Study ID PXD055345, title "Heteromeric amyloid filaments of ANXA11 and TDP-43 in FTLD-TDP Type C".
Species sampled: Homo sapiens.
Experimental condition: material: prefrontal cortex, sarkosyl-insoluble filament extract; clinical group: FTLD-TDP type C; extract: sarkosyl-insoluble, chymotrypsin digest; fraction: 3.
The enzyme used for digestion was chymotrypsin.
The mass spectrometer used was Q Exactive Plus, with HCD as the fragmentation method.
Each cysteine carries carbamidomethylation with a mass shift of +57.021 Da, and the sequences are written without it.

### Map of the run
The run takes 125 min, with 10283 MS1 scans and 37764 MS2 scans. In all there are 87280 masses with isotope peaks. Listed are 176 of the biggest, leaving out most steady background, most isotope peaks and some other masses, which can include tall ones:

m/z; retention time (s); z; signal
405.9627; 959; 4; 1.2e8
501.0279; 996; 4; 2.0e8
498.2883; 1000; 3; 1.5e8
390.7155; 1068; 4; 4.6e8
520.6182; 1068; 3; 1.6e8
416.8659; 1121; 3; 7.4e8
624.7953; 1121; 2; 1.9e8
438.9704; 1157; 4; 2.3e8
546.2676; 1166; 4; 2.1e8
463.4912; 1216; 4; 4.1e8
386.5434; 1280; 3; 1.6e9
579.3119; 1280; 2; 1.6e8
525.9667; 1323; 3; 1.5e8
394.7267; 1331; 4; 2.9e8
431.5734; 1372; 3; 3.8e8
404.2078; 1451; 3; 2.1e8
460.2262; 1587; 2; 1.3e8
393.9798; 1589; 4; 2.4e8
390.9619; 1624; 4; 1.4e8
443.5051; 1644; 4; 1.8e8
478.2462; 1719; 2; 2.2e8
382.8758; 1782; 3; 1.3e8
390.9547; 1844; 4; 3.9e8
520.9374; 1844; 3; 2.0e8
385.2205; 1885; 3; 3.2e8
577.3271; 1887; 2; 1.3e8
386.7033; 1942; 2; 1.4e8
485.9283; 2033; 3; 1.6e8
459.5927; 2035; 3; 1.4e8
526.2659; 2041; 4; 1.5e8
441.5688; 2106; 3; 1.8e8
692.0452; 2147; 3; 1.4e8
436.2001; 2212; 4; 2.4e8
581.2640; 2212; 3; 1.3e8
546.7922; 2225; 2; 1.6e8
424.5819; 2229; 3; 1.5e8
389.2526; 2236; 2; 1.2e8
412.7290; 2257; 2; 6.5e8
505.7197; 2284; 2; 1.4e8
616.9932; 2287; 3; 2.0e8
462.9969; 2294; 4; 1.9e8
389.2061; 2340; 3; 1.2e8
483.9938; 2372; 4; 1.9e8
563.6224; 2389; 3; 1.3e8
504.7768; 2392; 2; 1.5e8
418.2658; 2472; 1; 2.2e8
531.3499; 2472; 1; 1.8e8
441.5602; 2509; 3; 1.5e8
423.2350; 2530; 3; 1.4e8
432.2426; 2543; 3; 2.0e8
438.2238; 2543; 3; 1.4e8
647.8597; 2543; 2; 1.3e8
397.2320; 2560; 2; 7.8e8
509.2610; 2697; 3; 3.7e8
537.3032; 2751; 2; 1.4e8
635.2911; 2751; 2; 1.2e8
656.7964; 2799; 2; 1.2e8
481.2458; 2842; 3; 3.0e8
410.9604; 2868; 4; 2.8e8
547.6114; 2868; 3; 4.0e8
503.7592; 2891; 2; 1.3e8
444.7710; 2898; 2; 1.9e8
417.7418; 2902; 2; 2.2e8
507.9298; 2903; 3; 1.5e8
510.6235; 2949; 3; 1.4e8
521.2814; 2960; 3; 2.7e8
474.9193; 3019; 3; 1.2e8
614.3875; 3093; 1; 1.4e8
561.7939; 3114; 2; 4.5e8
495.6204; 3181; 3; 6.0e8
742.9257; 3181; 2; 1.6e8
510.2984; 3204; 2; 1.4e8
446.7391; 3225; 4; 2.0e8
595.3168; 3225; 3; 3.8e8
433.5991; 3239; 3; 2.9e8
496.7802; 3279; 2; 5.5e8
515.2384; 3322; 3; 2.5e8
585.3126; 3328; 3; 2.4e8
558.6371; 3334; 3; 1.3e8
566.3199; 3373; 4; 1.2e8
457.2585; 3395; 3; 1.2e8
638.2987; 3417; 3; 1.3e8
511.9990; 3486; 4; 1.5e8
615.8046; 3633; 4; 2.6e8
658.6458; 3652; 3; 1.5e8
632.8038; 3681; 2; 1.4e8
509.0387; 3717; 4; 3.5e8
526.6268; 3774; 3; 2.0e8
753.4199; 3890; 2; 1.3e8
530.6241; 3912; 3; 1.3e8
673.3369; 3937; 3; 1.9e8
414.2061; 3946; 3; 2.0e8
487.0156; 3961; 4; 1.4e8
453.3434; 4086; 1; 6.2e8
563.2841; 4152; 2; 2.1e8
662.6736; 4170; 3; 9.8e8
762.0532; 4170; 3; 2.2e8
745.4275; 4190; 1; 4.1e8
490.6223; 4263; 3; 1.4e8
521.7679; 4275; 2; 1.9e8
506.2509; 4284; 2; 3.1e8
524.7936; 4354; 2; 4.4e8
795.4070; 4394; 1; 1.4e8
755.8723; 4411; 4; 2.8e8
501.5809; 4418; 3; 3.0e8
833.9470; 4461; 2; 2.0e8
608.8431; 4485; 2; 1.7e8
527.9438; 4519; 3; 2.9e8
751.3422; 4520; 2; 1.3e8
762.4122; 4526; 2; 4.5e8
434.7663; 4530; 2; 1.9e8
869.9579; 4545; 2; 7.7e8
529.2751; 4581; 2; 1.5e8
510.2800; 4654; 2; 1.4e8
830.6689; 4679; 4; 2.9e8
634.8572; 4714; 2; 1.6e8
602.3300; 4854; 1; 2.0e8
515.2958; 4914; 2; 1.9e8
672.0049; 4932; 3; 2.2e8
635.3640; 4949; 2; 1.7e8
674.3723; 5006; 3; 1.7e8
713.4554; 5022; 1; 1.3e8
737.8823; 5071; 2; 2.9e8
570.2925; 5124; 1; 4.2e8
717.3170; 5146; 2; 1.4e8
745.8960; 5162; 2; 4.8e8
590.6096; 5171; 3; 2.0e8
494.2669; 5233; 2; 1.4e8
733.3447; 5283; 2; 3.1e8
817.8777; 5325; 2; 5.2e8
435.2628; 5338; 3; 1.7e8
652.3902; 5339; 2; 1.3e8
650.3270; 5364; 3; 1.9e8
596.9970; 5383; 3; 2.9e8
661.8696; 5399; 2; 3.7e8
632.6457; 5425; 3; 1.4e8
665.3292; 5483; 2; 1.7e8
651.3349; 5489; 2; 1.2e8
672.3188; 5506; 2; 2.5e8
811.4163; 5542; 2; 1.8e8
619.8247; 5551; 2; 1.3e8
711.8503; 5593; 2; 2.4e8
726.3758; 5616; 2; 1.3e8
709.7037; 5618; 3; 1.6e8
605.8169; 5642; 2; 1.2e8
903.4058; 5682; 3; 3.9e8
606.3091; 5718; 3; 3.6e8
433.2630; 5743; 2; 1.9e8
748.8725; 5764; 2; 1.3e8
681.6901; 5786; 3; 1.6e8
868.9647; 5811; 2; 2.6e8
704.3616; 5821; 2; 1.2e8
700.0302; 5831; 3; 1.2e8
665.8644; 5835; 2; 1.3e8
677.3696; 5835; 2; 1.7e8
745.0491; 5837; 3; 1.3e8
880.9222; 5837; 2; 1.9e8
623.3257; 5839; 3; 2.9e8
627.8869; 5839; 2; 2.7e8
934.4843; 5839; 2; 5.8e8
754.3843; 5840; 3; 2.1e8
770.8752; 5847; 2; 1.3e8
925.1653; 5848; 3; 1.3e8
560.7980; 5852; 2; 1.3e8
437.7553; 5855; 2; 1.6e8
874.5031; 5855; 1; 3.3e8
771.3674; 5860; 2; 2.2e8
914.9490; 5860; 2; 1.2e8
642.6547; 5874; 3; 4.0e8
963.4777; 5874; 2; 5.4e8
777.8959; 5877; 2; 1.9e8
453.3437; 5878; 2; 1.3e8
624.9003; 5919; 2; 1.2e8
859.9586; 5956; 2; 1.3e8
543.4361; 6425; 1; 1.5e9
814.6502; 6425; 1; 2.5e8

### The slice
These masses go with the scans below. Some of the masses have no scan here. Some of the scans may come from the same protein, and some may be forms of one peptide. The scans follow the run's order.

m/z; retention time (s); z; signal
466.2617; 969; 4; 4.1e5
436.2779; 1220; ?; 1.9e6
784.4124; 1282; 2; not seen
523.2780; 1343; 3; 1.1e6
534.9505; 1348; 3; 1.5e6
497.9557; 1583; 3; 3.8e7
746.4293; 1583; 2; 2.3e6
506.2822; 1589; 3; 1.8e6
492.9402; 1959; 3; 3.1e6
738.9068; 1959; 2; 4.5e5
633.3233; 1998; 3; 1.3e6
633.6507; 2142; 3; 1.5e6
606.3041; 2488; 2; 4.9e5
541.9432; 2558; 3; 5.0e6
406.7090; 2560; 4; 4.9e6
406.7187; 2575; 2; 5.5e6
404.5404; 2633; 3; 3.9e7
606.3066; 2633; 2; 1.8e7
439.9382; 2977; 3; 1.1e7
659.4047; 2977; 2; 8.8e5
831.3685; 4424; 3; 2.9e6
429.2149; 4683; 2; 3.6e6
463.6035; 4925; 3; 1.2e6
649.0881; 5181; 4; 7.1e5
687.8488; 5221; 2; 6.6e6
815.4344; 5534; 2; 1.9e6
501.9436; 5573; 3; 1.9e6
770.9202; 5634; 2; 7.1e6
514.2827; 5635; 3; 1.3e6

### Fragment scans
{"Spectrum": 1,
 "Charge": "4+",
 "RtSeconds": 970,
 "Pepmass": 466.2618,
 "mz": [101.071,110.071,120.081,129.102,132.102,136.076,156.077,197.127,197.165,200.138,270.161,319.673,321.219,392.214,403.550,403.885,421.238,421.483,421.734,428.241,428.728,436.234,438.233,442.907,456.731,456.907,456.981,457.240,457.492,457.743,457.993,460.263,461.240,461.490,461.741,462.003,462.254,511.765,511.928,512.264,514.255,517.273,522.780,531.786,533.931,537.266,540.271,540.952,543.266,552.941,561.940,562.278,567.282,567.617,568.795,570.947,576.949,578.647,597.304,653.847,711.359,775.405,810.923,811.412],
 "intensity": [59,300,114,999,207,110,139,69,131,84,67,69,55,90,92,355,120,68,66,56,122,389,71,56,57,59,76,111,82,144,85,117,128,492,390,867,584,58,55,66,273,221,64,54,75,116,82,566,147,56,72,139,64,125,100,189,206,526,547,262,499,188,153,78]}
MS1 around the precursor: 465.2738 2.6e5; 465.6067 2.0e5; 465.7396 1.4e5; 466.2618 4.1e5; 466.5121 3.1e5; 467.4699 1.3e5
Assignments:
y9++ 568.795
y10++ +G 597.304
y11++ +L 653.847
y11+++ 436.234
y12++ +D 711.359
y13++ +K 775.405
y13+++ 517.273
y14++ +A 810.923
y14+++ 540.952
y15+++ +I 578.647
b5-NH3++ 270.161
parent-NH3++++ 462.003
imm. Y 136.076
parent-NH3++++ 13C 462.254
Sequences that fit:
#1 KIAKDLGNKREEARAY (0.99)
Protein: Tetratricopeptide repeat protein 28 (TTC28, Q96AY4)

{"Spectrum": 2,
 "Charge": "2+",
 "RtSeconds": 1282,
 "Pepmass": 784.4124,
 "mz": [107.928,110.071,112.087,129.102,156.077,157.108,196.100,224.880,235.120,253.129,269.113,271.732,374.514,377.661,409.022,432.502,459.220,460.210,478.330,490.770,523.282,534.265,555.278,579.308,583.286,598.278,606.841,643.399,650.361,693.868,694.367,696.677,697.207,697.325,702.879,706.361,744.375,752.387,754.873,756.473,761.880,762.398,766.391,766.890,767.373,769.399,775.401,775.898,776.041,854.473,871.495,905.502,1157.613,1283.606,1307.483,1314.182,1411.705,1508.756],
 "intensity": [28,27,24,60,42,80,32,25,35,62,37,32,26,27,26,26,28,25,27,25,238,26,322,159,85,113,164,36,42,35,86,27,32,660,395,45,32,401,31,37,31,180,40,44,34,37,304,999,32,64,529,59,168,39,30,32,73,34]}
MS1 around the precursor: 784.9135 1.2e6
Assignments:
y2 +SY 269.113
y6 697.325
y12 1283.606
y13 +K 1411.705
y13++ 706.361
b6 643.399
b7 +L 756.473
b8 +D 871.495
b11++ +ANR 606.841
b12++ +S 650.361
b13++ +S 693.868
b8-NH3 854.473
parent-H2O++ 775.401
parent-NH3++ 775.898
imm. R-NH3 112.087
Sequences that fit:
#1 RKVTGTLDANRSSY (0.99)
Protein: Fascin (FSCN1, Q16658)

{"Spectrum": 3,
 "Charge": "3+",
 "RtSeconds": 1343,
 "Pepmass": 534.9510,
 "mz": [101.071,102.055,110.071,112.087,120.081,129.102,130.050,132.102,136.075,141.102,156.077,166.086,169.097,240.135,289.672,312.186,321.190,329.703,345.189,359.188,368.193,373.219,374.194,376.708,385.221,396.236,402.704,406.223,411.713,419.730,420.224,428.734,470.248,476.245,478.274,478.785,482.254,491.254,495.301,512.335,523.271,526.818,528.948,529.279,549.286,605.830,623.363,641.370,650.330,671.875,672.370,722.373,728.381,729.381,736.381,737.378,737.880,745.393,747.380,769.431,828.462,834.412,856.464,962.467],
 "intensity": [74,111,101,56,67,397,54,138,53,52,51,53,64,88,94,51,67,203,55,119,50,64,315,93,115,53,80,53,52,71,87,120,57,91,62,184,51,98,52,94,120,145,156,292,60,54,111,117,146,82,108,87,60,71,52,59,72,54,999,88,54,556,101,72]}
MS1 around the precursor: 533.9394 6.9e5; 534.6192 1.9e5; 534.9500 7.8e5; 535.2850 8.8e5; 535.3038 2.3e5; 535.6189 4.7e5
Assignments:
y1 +L 132.102
y4 +RCT 549.286
y5 +T 650.330
y6 +P 747.380
y6++ 374.194
y7 +S 834.412
y8 +Q 962.467
b4 512.335
b5 +E 641.370
b5++ 321.190
b6 +Q 769.431
b6++ 385.221
b7 +S 856.464
b7++ 428.734
b10++ +PTR 605.830
b12++ +CT 736.381
b4-NH3 495.301
b5-H2O 623.363
b5-H2O++ 312.186
b6-NH3++ 376.708
b7-H2O++ 419.730
b7-NH3++ 420.224
parent-H2O+++ 528.948
parent-NH3+++ 529.279
imm. Q 101.071
imm. E 102.055
imm. R-NH3 112.087
Sequences that fit:
#1 RKLNEQSPTRCTL (0.98)
Protein: Vesicle-trafficking protein SEC22b (SEC22B, O75396)

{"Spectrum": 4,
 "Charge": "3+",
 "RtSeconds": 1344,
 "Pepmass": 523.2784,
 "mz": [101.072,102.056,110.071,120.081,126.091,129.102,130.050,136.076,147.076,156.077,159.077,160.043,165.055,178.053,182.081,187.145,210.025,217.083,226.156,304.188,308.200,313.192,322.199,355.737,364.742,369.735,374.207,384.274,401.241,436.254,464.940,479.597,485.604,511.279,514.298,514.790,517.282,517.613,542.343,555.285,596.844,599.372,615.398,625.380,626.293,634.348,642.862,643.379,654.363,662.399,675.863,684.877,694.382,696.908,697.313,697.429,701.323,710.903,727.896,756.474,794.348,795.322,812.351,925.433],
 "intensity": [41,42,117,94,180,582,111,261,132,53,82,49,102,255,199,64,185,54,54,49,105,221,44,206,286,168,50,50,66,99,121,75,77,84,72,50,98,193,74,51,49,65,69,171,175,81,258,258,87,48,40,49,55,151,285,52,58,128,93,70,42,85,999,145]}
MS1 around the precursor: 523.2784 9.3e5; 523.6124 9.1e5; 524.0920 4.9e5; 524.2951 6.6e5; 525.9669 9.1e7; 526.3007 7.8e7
Assignments:
y1 +Y 182.081
y5 626.293
y6 +A 697.313
y7 +D 812.351
y8 +L 925.433
b3 +RKV 384.274
b5 +TG 542.343
b6 +T 643.379
b6++ 322.199
b7 +L 756.474
b8++ +D 436.254
y7-H2O 794.348
y7-NH3 795.322
b6-H2O 625.380
b6-H2O++ 313.192
b7-H2O++ 369.735
b13-H2O++ 684.877
a6 615.398
parent-H2O+++ 517.282
int. TG 159.077
imm. Y 136.076
Sequences that fit:
#1 RKVTGTLDANRSSY (0.99)
Protein: Fascin (FSCN1, Q16658)

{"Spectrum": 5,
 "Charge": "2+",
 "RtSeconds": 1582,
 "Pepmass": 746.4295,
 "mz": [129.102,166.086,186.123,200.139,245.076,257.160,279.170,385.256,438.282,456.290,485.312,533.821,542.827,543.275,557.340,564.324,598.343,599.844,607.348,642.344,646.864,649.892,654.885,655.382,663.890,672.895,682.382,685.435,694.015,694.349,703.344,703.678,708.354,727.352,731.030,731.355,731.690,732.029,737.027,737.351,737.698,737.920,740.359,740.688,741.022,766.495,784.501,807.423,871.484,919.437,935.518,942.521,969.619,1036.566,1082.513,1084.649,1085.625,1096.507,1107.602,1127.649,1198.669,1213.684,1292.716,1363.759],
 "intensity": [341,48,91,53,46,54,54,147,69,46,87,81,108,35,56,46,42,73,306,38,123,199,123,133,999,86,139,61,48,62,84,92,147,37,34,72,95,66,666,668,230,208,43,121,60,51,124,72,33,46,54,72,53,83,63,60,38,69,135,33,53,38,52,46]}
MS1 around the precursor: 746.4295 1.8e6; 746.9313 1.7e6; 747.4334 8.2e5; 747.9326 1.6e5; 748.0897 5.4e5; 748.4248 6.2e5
Assignments:
y1 +F 166.086
y2 +L 279.170
y6 708.354
y7 +V 807.423
y8 +K 935.518
y9 +T 1036.566
y10 +A 1107.602
y12 +GK 1292.716
y12++ 646.864
y13 +A 1363.759
y13++ 682.382
b2 +KA 200.139
b3 +G 257.160
b4 +K 385.256
b5 +A 456.290
b6 +T 557.340
b7 +K 685.435
b8 +V 784.501
b10 +GK 969.619
b10++ 485.312
b11 +D 1084.649
b11++ 542.827
b12 +E 1213.684
b12++ 607.348
b13++ +L 663.890
b5-H2O 438.282
b8-H2O 766.495
b11-H2O++ 533.821
b12-H2O++ 598.343
b13-H2O++ 654.885
b13-NH3++ 655.382
parent-NH3++ 737.920
int. GK 186.123
int. DE 245.076
Sequences that fit:
#1 KAGKATKVGKDELF (0.99)
Protein: Fascin (FSCN1, Q16658)

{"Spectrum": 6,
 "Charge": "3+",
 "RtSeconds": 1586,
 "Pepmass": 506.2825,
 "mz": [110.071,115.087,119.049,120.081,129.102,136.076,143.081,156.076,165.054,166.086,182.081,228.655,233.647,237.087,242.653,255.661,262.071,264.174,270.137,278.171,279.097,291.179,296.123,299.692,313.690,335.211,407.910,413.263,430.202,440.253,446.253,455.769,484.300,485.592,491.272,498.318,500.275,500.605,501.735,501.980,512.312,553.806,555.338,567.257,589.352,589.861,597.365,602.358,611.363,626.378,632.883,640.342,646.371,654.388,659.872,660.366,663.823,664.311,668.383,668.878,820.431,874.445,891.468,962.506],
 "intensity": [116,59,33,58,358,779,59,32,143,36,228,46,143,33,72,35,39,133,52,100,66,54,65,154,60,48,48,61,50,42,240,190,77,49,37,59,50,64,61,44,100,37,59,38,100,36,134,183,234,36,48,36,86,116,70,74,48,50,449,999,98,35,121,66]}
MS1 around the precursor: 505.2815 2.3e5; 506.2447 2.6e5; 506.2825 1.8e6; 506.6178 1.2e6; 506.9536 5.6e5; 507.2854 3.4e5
Assignments:
y1 +Y 182.081
y2 +N 296.123
y7 820.431
y8 +A 891.468
y9 +A 962.506
b3 +RQK 413.263
b4 +A 484.300
b4++ 242.653
b5 +A 555.338
b5++ 278.171
b6 +A 626.378
b6++ 313.690
b9++ +AGR 455.769
b10++ +I 512.312
b12++ +PT 611.363
b13++ +N 668.383
y2-NH3 279.097
y8-NH3 874.445
b4-H2O++ 233.647
b12-H2O++ 602.358
b13-NH3++ 659.872
parent-H2O+++ 500.275
parent-NH3+++ 500.605
int. AA-CO 115.087
int. AA 143.081
imm. Y 136.076
Sequences that fit:
#1 RQKAAAAGRIPTNY (0.99)
Protein: Polyribonucleotide nucleotidyltransferase 1, mitochondrial (PNPT1, Q8TCS8)

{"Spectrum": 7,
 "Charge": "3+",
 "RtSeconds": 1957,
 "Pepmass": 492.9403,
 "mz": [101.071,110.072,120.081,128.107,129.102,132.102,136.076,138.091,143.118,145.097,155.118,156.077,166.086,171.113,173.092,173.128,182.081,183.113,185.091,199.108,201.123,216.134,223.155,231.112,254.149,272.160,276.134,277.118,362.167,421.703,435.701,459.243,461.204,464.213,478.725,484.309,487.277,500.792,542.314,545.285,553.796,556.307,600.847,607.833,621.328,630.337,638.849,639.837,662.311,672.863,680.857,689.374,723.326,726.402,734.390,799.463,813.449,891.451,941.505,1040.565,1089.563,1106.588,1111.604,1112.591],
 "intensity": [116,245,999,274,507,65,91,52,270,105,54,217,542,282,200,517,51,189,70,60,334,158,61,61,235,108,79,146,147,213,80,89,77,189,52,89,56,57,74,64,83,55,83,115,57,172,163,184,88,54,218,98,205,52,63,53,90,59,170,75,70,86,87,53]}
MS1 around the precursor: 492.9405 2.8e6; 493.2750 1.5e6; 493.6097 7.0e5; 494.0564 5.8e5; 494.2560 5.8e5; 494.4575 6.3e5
Assignments:
y1 +F 166.086
y6 662.311
y8 +TK 891.451
y10 +SK 1106.588
y10++ 553.796
y12++ +AV 638.849
y13++ +T 689.374
b2 +VT 201.123
b3 +A 272.160
y2-H2O 276.134
y2-NH3 277.118
y4-NH3 461.204
y10-NH3 1089.563
y10-NH3++ 545.285
y12-NH3++ 630.337
y13-NH3++ 680.857
b2-H2O 183.113
b3-H2O 254.149
a2 173.128
int. AV-CO 143.118
int. TA-CO 145.097
int. AV 171.113
int. TA 173.092
int. PS 185.091
int. SK 216.134
imm. Q 101.071
imm. F 120.081
Sequences that fit:
#1 VTAVSKTKPSPSQF (0.99)
Protein: Polyribonucleotide nucleotidyltransferase 1, mitochondrial (PNPT1, Q8TCS8)

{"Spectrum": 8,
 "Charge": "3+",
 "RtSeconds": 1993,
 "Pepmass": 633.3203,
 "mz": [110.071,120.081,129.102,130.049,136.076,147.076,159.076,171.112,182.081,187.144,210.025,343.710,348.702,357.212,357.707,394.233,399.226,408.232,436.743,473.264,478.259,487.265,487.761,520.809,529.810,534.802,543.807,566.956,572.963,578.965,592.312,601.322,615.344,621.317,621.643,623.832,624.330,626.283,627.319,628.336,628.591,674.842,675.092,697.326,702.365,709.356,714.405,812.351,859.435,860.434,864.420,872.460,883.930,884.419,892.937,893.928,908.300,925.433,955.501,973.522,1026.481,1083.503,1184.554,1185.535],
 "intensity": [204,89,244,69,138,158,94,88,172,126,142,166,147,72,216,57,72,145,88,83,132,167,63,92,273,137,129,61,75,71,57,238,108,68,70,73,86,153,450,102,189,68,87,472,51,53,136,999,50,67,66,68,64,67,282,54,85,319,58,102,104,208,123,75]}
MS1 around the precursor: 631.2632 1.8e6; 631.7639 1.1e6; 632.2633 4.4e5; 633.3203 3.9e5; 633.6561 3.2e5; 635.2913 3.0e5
Compared with scan 4, the neutral mass is about 330.13 Da heavier. The peaks in common include that scan's y1, y5, y6, y7 and y8. Moved by the same mass, divided by the ion's charge: that scan's b3 to 714.405 (b6 here), b6 to 973.522 (b9 here), b6++ to 487.265 (b9++ here), b8++ to 601.322 (b11++ here).
Assignments:
y1 +Y 182.081
y5 626.283
y6 +A 697.326
y7 +D 812.351
y8 +L 925.433
y9 +T 1026.481
y10 +G 1083.503
y11 +T 1184.554
y15++ 864.420
y16++ +G 892.937
b2 +IG 171.112
b5 +CRK 615.344
b6 +V 714.405
b6++ 357.707
b7++ +T 408.232
b8++ +G 436.743
b9 +T 973.522
b9++ 487.265
b10++ +L 543.807
b11++ +D 601.322
y16-H2O++ 883.930
y16-NH3++ 884.419
b6-H2O++ 348.702
b7-H2O++ 399.226
b9-H2O++ 478.259
b10-H2O++ 534.802
b11-H2O++ 592.312
parent-H2O+++ 627.319
int. TG 159.076
imm. Y 136.076
Sequences that fit:
#1 IGCRKVTGTLDANRSSY (0.99)
Protein: Fascin (FSCN1, Q16658)

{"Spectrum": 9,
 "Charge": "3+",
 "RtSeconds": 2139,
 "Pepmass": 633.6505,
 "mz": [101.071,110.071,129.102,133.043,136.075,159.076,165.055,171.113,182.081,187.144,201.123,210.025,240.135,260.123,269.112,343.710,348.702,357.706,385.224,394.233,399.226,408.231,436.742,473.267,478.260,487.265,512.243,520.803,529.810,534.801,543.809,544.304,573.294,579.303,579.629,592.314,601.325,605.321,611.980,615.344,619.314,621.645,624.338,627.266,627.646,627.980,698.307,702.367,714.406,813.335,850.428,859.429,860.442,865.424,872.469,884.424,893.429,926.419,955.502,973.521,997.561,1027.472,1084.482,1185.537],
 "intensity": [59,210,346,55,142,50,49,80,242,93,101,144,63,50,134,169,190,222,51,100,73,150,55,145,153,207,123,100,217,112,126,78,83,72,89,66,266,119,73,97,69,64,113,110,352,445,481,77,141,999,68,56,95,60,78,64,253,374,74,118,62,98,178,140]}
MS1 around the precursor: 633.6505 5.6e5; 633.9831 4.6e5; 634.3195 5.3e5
Relative to scan 8, this peptide measures about 0.99 Da heavier. The peaks in common include scan 8's b6++, b7++, b8++, b9, b9++, b10++, b11++ and y1. Shifted by that mass: scan 8's y5 to 627.266, y6 to 698.307, y7 to 813.335, y8 to 926.419, y9 to 1027.472.
Assignments:
y1 +Y 182.081
y2 +S 269.112
y4 +RS 512.243
y5 +N[Deamidated] 627.266
y6 +A 698.307
y7 +D 813.335
y8 +L 926.419
y9 +T 1027.472
y10 +G 1084.482
y11 +T 1185.537
y16++ 893.429
b2 +IG 171.113
b5 +CRK 615.344
b6 +V 714.406
b6++ 357.706
b7++ +T 408.231
b8 +G 872.469
b8++ 436.742
b9 +T 973.521
b9++ 487.265
b10++ +L 543.809
b11++ +D 601.325
b16++ 859.429
y16-H2O++ 884.424
b6-H2O++ 348.702
b7-H2O++ 399.226
b9-H2O 955.502
b9-H2O++ 478.260
b10-H2O++ 534.801
b11-H2O++ 592.314
b16-H2O++ 850.428
parent-H2O+++ 627.646
parent-NH3+++ 627.980
int. TG 159.076
int. VT 201.123
int. TGT 260.123
int. CRKV 544.304
imm. C(cam) 133.043
imm. Y 136.075
Sequences that fit:
#1 IGCRKVTGTLDAN[Deamidated]RSSY (0.99)
Protein: Fascin (FSCN1, Q16658)

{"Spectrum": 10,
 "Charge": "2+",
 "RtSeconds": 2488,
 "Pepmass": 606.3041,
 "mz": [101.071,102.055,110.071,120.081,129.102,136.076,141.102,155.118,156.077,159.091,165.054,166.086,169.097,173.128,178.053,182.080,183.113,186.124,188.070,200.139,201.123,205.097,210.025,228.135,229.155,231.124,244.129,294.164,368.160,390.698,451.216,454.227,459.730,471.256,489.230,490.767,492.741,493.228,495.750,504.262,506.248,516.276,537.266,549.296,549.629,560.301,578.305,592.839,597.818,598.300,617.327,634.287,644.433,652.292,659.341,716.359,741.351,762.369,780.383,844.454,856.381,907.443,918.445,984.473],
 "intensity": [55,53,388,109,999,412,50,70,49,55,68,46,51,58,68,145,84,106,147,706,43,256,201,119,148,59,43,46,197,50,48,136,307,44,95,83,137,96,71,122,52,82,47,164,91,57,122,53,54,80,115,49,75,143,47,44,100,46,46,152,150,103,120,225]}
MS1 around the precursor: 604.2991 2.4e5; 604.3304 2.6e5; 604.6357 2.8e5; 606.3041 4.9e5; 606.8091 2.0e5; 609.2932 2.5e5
Assignments:
y1 +W 205.097
y2 +Y 368.160
y6 741.351
y7 +D 856.381
y8 +K 984.473
y8++ 492.741
y9++ +I 549.296
b2 +NI 228.135
b4 +KD 471.256
b6 +ST 659.341
b7 +G 716.359
b8 +K 844.454
b9++ +Y 504.262
b4-NH3 454.227
b9-NH3++ 495.750
a2 200.139
imm. Y 136.076
imm. W 159.091
Sequences that fit:
#1 NIKDSTGKYW (0.99)
Protein: Fascin (FSCN1, Q16658)

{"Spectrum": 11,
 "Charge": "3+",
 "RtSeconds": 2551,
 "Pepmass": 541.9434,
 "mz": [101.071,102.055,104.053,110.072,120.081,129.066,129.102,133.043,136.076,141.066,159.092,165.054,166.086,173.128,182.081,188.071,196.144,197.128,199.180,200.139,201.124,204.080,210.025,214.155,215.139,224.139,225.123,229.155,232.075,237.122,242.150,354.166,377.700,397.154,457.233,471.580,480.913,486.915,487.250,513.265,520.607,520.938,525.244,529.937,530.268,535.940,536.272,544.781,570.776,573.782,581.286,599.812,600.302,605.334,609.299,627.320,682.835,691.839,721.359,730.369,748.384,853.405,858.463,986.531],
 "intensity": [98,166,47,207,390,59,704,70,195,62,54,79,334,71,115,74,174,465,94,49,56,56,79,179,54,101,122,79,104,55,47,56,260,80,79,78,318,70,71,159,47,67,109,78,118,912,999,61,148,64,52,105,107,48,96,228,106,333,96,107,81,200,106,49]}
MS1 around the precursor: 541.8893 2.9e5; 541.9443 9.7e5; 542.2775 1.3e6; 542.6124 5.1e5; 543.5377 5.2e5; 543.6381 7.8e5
Assignments:
y1 +F 166.086
y2 +A 237.122
y3 +C 397.154
y4 +K 525.244
y6++ +TK 377.700
y8++ +RD 513.265
y9++ +D 570.776
y10++ +I 627.320
y11++ +E 691.839
y12++ +L 748.384
b2 +QL 242.150
y11-H2O++ 682.835
b2-H2O 224.139
b2-NH3 225.123
b3-NH3 354.166
b5-H2O 581.286
b7-NH3 853.405
b10-H2O++ 605.334
b12-NH3++ 721.359
a1 101.071
a2 214.155
parent-H2O+++ 535.940
parent-NH3+++ 536.272
int. CA-CO 204.080
int. CA 232.075
imm. E 102.055
imm. F 120.081
imm. C(cam) 133.043
Sequences that fit:
#1 QLEIDRDTKKCAF (0.99)
Protein: Fascin (FSCN1, Q16658)

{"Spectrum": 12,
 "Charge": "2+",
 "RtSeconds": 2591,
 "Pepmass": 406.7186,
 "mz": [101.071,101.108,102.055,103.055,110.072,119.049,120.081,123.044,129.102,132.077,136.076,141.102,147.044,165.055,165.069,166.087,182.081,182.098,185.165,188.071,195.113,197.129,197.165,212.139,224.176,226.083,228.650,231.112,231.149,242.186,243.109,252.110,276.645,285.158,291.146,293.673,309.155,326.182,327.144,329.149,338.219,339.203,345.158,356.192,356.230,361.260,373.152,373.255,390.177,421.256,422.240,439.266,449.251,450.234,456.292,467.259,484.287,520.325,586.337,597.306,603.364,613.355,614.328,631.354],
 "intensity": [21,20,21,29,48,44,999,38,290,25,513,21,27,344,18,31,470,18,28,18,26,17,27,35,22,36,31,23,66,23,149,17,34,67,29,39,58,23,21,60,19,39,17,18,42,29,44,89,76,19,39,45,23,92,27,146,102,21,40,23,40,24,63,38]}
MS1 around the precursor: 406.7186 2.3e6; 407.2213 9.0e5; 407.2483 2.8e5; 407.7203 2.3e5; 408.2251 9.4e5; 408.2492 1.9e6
Assignments:
y1 +Y 182.081
y2 +F 329.149
b4 356.230
b5 +Q 484.287
b6 +F 631.354
b4-H2O 338.219
b4-NH3 339.203
b5-NH3 467.259
b6-NH3 614.328
a5 456.292
a6 603.364
imm. Q 101.071
imm. K 101.108
imm. F 120.081
imm. Y 136.076
Sequences that fit:
#1 GLGKQFY (0.55)
#2 KAGVAGFY (0.10)
#3 something unlisted (0.35)

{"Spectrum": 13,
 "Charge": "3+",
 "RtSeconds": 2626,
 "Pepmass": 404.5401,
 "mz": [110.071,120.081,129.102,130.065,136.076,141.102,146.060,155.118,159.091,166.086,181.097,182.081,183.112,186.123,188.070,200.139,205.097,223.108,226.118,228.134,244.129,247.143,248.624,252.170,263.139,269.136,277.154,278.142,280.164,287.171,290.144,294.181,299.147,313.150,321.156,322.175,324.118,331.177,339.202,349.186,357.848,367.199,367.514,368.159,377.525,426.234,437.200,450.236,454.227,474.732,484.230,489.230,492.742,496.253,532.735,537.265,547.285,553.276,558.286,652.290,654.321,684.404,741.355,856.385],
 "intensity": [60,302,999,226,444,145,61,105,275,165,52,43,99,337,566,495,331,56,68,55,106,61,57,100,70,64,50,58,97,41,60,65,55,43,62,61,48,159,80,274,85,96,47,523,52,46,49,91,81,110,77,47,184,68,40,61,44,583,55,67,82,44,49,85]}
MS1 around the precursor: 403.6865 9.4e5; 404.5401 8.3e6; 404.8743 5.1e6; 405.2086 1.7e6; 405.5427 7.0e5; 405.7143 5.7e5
Same neutral mass as scan 10, in a different charge state, but 2 min later. The peaks in common include scan 10's b2, y1, y2, y6, y7 and y8++.
Assignments:
y1 +W 205.097
y2 +Y 368.159
y3 +K 496.253
y4 +G 553.276
y5 +T 654.321
y6 +S 741.355
y7 +D 856.385
y8++ +K 492.742
b2 +NI 228.134
b5 +KDS 558.286
y8-NH3++ 484.230
b3-NH3 339.202
b4-NH3 454.227
a2 200.139
int. TGK 287.171
int. GKY 349.186
int. TGKY 450.236
imm. Y 136.076
imm. W 159.091
Sequences that fit:
#1 NIKDSTGKYW (0.99)
Protein: Fascin (FSCN1, Q16658)

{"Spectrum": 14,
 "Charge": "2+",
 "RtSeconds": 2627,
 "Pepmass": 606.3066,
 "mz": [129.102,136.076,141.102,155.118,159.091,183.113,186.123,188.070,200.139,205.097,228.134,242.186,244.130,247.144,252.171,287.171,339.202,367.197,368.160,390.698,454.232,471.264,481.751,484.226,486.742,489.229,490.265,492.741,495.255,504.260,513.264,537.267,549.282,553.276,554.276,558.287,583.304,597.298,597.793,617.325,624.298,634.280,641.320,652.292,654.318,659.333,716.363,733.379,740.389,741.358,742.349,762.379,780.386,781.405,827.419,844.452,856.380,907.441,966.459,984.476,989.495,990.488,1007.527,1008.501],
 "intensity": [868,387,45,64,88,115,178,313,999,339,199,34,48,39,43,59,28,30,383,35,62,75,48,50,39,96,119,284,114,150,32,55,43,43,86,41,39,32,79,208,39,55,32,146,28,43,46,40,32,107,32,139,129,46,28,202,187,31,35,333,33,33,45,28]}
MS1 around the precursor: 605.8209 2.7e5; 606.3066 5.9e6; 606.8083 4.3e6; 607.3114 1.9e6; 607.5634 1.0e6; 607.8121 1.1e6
Same neutral mass as scan 13, in a different charge state and at about the same time. The peaks in common include scan 13's b5, y1, y2, y4, y5, y6, y7 and y8++.
Assignments:
y1 +W 205.097
y2 +Y 368.160
y4 +GK 553.276
y5 +T 654.318
y6 +S 741.358
y7 +D 856.380
y8 +K 984.476
y8++ 492.741
y9++ +I 549.282
b2 +NI 228.134
b5 +KDS 558.287
b6 +T 659.333
b7 +G 716.363
b8 +K 844.452
b9++ +Y 504.260
y8-H2O 966.459
y8-NH3++ 484.226
b3-NH3 339.202
b4-NH3 454.232
b6-H2O 641.320
b8-NH3 827.419
b9-H2O 989.495
b9-NH3 990.488
b9-H2O++ 495.255
a2 200.139
parent-H2O++ 597.298
parent-NH3++ 597.793
int. GK 186.123
int. IK 242.186
int. KD 244.130
int. TGK 287.171
imm. Y 136.076
imm. W 159.091
Sequences that fit:
#1 NIKDSTGKYW (0.99)
Protein: Fascin (FSCN1, Q16658)

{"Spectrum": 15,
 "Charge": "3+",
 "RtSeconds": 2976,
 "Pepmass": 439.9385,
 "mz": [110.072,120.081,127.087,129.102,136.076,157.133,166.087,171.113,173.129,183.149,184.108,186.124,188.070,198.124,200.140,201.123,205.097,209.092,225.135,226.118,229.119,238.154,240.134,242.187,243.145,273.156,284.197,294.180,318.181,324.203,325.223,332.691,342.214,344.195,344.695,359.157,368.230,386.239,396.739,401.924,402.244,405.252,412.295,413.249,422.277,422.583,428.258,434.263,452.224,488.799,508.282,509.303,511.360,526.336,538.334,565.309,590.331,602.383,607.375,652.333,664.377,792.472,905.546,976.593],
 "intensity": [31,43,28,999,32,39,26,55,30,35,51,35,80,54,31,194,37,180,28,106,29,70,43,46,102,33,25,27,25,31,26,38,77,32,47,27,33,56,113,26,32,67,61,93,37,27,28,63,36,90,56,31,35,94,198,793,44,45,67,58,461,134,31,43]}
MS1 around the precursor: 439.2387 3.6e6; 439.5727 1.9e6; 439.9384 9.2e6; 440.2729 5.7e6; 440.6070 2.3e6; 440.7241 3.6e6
Assignments:
y4 508.282
y5 +G 565.309
y6 +V 664.377
y6++ 332.691
y7 +K 792.472
y7++ 396.739
y9 +AI 976.593
y9++ 488.799
y10++ +V 538.334
y11++ +K 602.383
y11+++ 401.924
b2 +NK 243.145
b3 +V 342.214
b4 +A 413.249
b5 +I 526.336
b2-H2O 225.135
b2-NH3 226.118
b3-H2O 324.203
b4-H2O++ 198.124
b5-NH3 509.303
parent-NH3+++ 434.263
int. VA 171.113
int. IK 242.187
int. VAI 284.197
imm. Y 136.076
Sequences that fit:
#1 NKVAIKVGGRYL (0.99)
Protein: Fascin (FSCN1, Q16658)

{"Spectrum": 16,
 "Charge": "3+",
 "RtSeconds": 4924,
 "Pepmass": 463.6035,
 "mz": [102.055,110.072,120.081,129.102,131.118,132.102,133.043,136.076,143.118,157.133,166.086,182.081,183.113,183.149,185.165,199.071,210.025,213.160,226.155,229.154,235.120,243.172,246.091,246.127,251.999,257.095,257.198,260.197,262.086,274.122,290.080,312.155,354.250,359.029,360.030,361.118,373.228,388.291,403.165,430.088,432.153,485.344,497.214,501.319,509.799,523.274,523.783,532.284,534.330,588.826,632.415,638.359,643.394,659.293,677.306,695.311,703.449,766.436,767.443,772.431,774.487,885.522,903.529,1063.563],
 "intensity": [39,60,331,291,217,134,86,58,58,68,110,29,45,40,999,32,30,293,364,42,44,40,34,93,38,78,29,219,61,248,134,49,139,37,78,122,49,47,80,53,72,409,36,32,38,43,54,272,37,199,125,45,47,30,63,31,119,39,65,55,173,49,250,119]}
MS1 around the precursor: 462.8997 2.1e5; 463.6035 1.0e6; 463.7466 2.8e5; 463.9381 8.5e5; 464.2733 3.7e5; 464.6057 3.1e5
Assignments:
y1 +L 132.102
y2 +K 260.197
y3 +K 388.291
y4 +P 485.344
y5 +F 632.415
y6 +A 703.449
y7 +A 774.487
y8 +E 903.529
y9 +C 1063.563
y9++ 532.284
y10++ +L 588.826
y11++ +V 638.359
b2 +LV 213.160
y8-H2O 885.522
y9-H2O++ 523.274
a2 185.165
int. PK 226.155
int. LC-CO 246.127
int. KK 257.198
int. CE-CO 262.086
int. LC 274.122
int. CE 290.080
int. PKK 354.250
int. CEA 361.118
int. LCE 403.165
int. CEAA 432.153
int. FPKK 501.319
imm. E 102.055
imm. F 120.081
imm. C(cam) 133.043
Sequences that fit:
#1 LVLCEAAFPKKL (0.99)
Protein: Vesicle-trafficking protein SEC22b (SEC22B, O75396)

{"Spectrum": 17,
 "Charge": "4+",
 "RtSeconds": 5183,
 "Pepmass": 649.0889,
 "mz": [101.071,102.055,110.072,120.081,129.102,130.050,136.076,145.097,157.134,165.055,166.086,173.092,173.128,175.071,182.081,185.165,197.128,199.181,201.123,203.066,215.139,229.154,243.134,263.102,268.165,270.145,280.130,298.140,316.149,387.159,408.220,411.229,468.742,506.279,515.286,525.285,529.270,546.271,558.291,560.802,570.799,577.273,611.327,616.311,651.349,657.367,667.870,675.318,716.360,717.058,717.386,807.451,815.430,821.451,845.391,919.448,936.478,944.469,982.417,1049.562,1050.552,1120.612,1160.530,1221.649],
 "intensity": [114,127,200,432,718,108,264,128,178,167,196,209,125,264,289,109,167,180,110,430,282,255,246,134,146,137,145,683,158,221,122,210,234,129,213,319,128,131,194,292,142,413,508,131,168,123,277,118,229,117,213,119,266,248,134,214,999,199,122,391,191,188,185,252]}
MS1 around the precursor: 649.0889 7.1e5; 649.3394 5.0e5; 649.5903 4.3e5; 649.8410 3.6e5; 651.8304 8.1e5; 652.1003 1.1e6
Assignments:
y1 +F 166.086
y2 +N 280.130
y3 +K 408.220
y5 +KD 651.349
y7 +GI 821.451
y7++ 411.229
y8 +N[Deamidated] 936.478
y8++ 468.742
y9 +I 1049.562
y9++ 525.285
y10++ +A 560.802
y11 +T 1221.649
y11++ 611.327
y12++ +I 667.870
y20+++ 717.058
b2 +DS 203.066
b3 +L 316.149
y2-NH3 263.102
y8-NH3 919.448
b3-H2O 298.140
a2 175.071
int. TA-CO 145.097
int. TA 173.092
int. SL-CO 173.128
int. IT-H2O 197.128
int. SL 201.123
int. IT 215.139
int. LE 243.134
imm. Q 101.071
imm. E 102.055
imm. F 120.081
y20+++ 13C 717.386
Sequences that fit:
#1 DSLESGIKSDQVITAIN[Deamidated]GIKDKNF (0.99)
Protein: Polyribonucleotide nucleotidyltransferase 1, mitochondrial (PNPT1, Q8TCS8)

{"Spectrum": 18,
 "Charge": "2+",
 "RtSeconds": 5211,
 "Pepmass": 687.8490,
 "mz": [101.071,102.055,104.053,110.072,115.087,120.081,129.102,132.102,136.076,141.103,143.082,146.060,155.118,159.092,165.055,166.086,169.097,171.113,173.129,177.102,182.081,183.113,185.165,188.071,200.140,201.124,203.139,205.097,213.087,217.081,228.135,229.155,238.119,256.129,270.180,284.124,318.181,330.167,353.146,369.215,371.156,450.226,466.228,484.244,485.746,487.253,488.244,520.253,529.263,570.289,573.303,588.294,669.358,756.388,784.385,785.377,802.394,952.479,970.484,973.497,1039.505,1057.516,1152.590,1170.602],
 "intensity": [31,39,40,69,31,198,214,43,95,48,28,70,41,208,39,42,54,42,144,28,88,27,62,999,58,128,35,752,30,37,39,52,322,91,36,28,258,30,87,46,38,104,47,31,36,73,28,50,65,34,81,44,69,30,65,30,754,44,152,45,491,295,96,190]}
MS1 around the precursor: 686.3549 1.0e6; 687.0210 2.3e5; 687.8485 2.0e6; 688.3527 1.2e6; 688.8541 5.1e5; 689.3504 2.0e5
Assignments:
y1 +W 205.097
y2 +L 318.181
y5 +PAS 573.303
b2 +KA 200.140
b5 +SAE 487.253
b6 +T 588.294
b8 +VD 802.394
b9++ +P 450.226
b10 +A 970.484
b10++ 485.746
b11 +S 1057.516
b11++ 529.263
b12 +L 1170.602
b2-NH3 183.113
b6-H2O 570.289
b7-H2O 669.358
b8-H2O 784.385
b10-H2O 952.479
b11-H2O 1039.505
b11-H2O++ 520.253
b12-H2O 1152.590
int. PA-CO 141.103
int. PA 169.097
int. TV-CO 173.129
int. TV 201.124
int. DP 213.087
int. PAS-H2O 238.119
int. PAS 256.129
int. DPA 284.124
int. ETV 330.167
int. PASL 369.215
int. DPAS 371.156
imm. E 102.055
imm. W 159.092
Sequences that fit:
#1 KASAETVDPASLW (0.99)
Protein: Fascin (FSCN1, Q16658)

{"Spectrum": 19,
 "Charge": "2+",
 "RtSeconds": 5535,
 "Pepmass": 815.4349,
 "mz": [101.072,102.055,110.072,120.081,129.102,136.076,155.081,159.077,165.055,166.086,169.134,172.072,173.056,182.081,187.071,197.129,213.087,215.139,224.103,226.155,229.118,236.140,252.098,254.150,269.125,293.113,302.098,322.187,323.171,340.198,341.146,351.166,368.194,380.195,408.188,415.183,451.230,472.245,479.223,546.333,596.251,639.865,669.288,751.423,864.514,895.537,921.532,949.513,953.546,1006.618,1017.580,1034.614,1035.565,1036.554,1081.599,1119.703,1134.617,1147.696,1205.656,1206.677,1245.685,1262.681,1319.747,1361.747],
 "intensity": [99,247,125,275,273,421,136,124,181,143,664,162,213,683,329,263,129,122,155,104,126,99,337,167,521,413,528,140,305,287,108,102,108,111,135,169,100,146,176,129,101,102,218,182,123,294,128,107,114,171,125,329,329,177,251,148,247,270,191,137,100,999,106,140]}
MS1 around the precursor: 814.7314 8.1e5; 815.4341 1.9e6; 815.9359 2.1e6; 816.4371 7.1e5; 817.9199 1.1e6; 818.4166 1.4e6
Assignments:
y1 +Y 182.081
y5 596.251
y10 1134.617
y11 +A 1205.656
y12 +G 1262.681
y13 +V 1361.747
b2 +NG 172.072
b3 +P 269.125
b4 +V 368.194
b8 751.423
b9 +I 864.514
b10 +G 921.532
b11 +I 1034.614
b12 +I 1147.696
b14 +DG 1319.747
y2-H2O 293.113
b3-NH3 252.098
b4-NH3 351.166
b5-NH3 408.188
b6-NH3 479.223
b11-NH3 1017.580
b13-NH3 1245.685
a4 340.198
a11 1006.618
a12 1119.703
int. GP 155.081
int. GE-CO 159.077
int. PV-CO 169.134
int. DG 173.056
int. GE 187.071
int. PV 197.129
int. ID 229.118
int. GPV 254.150
int. DGE 302.098
int. IDGE 415.183
imm. E 102.055
imm. Y 136.076
Sequences that fit:
#1 NGPVGAVRIGIIDGEY (0.99)
Protein: Polyribonucleotide nucleotidyltransferase 1, mitochondrial (PNPT1, Q8TCS8)

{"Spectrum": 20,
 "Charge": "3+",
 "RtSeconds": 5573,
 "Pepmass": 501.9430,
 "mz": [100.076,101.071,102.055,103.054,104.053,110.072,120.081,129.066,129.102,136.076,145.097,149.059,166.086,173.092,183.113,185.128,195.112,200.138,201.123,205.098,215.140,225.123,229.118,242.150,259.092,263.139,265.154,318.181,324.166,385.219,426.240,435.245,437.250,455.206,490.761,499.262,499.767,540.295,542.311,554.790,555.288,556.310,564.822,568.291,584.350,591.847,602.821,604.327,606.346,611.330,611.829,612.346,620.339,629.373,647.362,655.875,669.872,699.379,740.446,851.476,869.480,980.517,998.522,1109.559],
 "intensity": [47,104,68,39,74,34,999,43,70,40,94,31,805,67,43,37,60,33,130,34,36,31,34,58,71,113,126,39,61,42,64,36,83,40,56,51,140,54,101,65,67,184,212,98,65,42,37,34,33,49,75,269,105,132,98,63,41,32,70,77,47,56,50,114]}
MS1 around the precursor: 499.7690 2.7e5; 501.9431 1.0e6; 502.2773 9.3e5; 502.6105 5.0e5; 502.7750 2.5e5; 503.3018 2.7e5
Assignments:
y1 +F 166.086
y2 +V 265.154
b2 +DI 229.118
b3 +R 385.219
b4 +N 499.262
b5 +L 612.346
b6 +K 740.446
b7 +E 869.480
b7++ 435.245
b8 +E 998.522
b8++ 499.767
b9++ +L 556.310
b10++ +Q 620.339
b11++ +V 669.872
b7-H2O 851.476
b7-H2O++ 426.240
b8-H2O 980.517
b8-H2O++ 490.761
b10-H2O++ 611.330
b10-NH3++ 611.829
a2 201.123
a5 584.350
int. LQ 242.150
int. EE 259.092
imm. Q 101.071
imm. E 102.055
imm. F 120.081
Sequences that fit:
#1 DIRNLKEELQVF (0.99)
Protein: pre-mRNA 3' end processing protein WDR33 (WDR33, Q9C0J8)

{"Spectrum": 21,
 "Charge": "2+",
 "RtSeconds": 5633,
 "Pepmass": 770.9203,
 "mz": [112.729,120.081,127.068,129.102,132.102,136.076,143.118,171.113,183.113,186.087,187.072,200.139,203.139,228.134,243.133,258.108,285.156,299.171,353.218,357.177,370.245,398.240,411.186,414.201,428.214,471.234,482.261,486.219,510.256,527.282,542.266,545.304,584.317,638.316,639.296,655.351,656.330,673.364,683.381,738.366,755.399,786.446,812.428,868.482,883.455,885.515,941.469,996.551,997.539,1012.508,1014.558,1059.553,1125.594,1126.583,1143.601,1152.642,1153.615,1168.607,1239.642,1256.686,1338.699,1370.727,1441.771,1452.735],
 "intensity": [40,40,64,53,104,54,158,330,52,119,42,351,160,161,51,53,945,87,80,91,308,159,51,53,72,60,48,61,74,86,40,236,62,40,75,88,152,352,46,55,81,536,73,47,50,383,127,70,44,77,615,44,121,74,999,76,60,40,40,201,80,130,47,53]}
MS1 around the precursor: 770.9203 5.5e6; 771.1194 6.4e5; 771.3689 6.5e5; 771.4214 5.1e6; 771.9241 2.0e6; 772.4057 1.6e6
Assignments:
y1 +L 132.102
y2 +A 203.139
y5 +RGE 545.304
y6 +Q 673.364
y7 +L 786.446
y8 +V 885.515
y9 +E 1014.558
y10 +E 1143.601
y11 +I 1256.686
y12 +N 1370.727
y13 +A 1441.771
b2 +VA 171.113
b3 +N 285.156
b4 +I 398.240
b5 +E 527.282
b6 +E 656.330
b7 +V 755.399
b8 +L 868.482
b10 +QR 1152.642
b12 +GE 1338.699
y6-H2O 655.351
y9-NH3 997.539
y10-H2O 1125.594
y10-NH3 1126.583
b5-NH3 510.256
b6-H2O 638.316
b6-NH3 639.296
b7-NH3 738.366
a2 143.118
a4 370.245
int. AN 186.087
int. GE 187.072
int. NI-CO 200.139
int. NI 228.134
int. IE 243.133
int. GEA 258.108
int. ANI 299.171
int. NIE 357.177
int. ANIE 428.214
int. QRGE 471.234
int. NIEE 486.219
Sequences that fit:
#1 VANIEEVLQRGEAL (0.99)
Protein: Vesicle-trafficking protein SEC22b (SEC22B, O75396)

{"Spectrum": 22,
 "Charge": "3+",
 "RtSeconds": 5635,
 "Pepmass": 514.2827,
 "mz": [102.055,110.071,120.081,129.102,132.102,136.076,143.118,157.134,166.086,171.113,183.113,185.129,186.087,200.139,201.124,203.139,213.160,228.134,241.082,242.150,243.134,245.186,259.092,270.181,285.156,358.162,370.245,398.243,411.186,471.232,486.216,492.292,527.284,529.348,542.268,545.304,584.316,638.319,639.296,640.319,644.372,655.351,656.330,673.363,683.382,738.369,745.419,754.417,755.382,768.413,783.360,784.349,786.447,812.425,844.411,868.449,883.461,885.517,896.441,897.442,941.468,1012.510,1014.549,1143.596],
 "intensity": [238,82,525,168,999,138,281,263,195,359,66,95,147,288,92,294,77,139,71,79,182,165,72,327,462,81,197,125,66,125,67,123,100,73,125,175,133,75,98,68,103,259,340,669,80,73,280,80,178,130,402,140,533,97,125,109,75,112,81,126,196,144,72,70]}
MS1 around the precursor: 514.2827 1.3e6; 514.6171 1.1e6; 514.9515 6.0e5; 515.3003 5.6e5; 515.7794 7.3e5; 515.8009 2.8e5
Same neutral mass as scan 21, in a different charge state and at about the same time. The peaks in common include scan 21's y1, y2, y5, y6, y7, y8, y9 and y10.
Assignments:
y1 +L 132.102
y2 +A 203.139
y5 +RGE 545.304
y6 +Q 673.363
y7 +L 786.447
y8 +V 885.517
y9 +E 1014.549
y10 +E 1143.596
b2 +VA 171.113
b3 +N 285.156
b4 +I 398.243
b5 +E 527.284
b6 +E 656.330
y2-H2O 185.129
y6-H2O 655.351
b6-H2O 638.319
b6-NH3 639.296
b7-NH3 738.369
a2 143.118
a4 370.245
int. AN 186.087
int. NI-CO 200.139
int. VL 213.160
int. NI 228.134
int. EE-H2O 241.082
int. LQ 242.150
int. IE 243.134
int. EE 259.092
int. EEV 358.162
int. QRGE 471.232
int. NIEE 486.216
imm. E 102.055
Sequences that fit:
#1 VANIEEVLQRGEAL (0.99)
Protein: Vesicle-trafficking protein SEC22b (SEC22B, O75396)

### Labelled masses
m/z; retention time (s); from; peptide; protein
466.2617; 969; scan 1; KIAKDLGNKREEARAY; TTC28
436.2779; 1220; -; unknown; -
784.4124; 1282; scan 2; RKVTGTLDANRSSY; FSCN1
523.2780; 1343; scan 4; RKVTGTLDANRSSY; FSCN1
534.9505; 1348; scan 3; RKLNEQSPTRCTL; SEC22B
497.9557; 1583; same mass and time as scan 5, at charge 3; KAGKATKVGKDELF; FSCN1
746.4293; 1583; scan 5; KAGKATKVGKDELF; FSCN1
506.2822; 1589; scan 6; RQKAAAAGRIPTNY; PNPT1
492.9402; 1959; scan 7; VTAVSKTKPSPSQF; PNPT1
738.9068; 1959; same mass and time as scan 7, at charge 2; VTAVSKTKPSPSQF; PNPT1
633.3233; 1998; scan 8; IGCRKVTGTLDANRSSY; FSCN1
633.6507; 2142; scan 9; IGCRKVTGTLDAN[Deamidated]RSSY; FSCN1
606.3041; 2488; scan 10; NIKDSTGKYW; FSCN1
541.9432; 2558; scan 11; QLEIDRDTKKCAF; FSCN1
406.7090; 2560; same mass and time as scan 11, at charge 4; QLEIDRDTKKCAF; FSCN1
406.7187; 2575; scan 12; GLGKQFY (uncertain); -
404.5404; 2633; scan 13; NIKDSTGKYW; FSCN1
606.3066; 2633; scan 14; NIKDSTGKYW; FSCN1
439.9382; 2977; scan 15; NKVAIKVGGRYL; FSCN1
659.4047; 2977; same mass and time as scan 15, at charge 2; NKVAIKVGGRYL; FSCN1
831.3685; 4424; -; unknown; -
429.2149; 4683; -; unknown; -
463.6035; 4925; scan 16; LVLCEAAFPKKL; SEC22B
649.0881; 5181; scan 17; DSLESGIKSDQVITAIN[Deamidated]GIKDKNF; PNPT1
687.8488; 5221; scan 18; KASAETVDPASLW; FSCN1
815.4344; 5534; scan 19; NGPVGAVRIGIIDGEY; PNPT1
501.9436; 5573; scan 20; DIRNLKEELQVF; WDR33
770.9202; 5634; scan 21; VANIEEVLQRGEAL; SEC22B
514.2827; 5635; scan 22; VANIEEVLQRGEAL; SEC22B

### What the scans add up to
- Scans 2, 4, 5, 8, 9, 10, 11, 13, 14, 15 and 18: 7 peptides of Fascin (FSCN1, Q16658). These scans cover residues 241-254, 295-307, 395-411, 424-433, 459-470 and 479-491 of its 493 residues.
- Scans 3, 16, 21 and 22: 3 peptides of Vesicle-trafficking protein SEC22b (SEC22B, O75396). These scans cover residues 42-54, 72-83 and 150-163 of its 215 residues.
- Scans 6, 7, 17 and 19: 4 peptides of Polyribonucleotide nucleotidyltransferase 1, mitochondrial (PNPT1, Q8TCS8). These scans cover residues 82-95, 103-116, 185-200 and 400-423 of its 783 residues.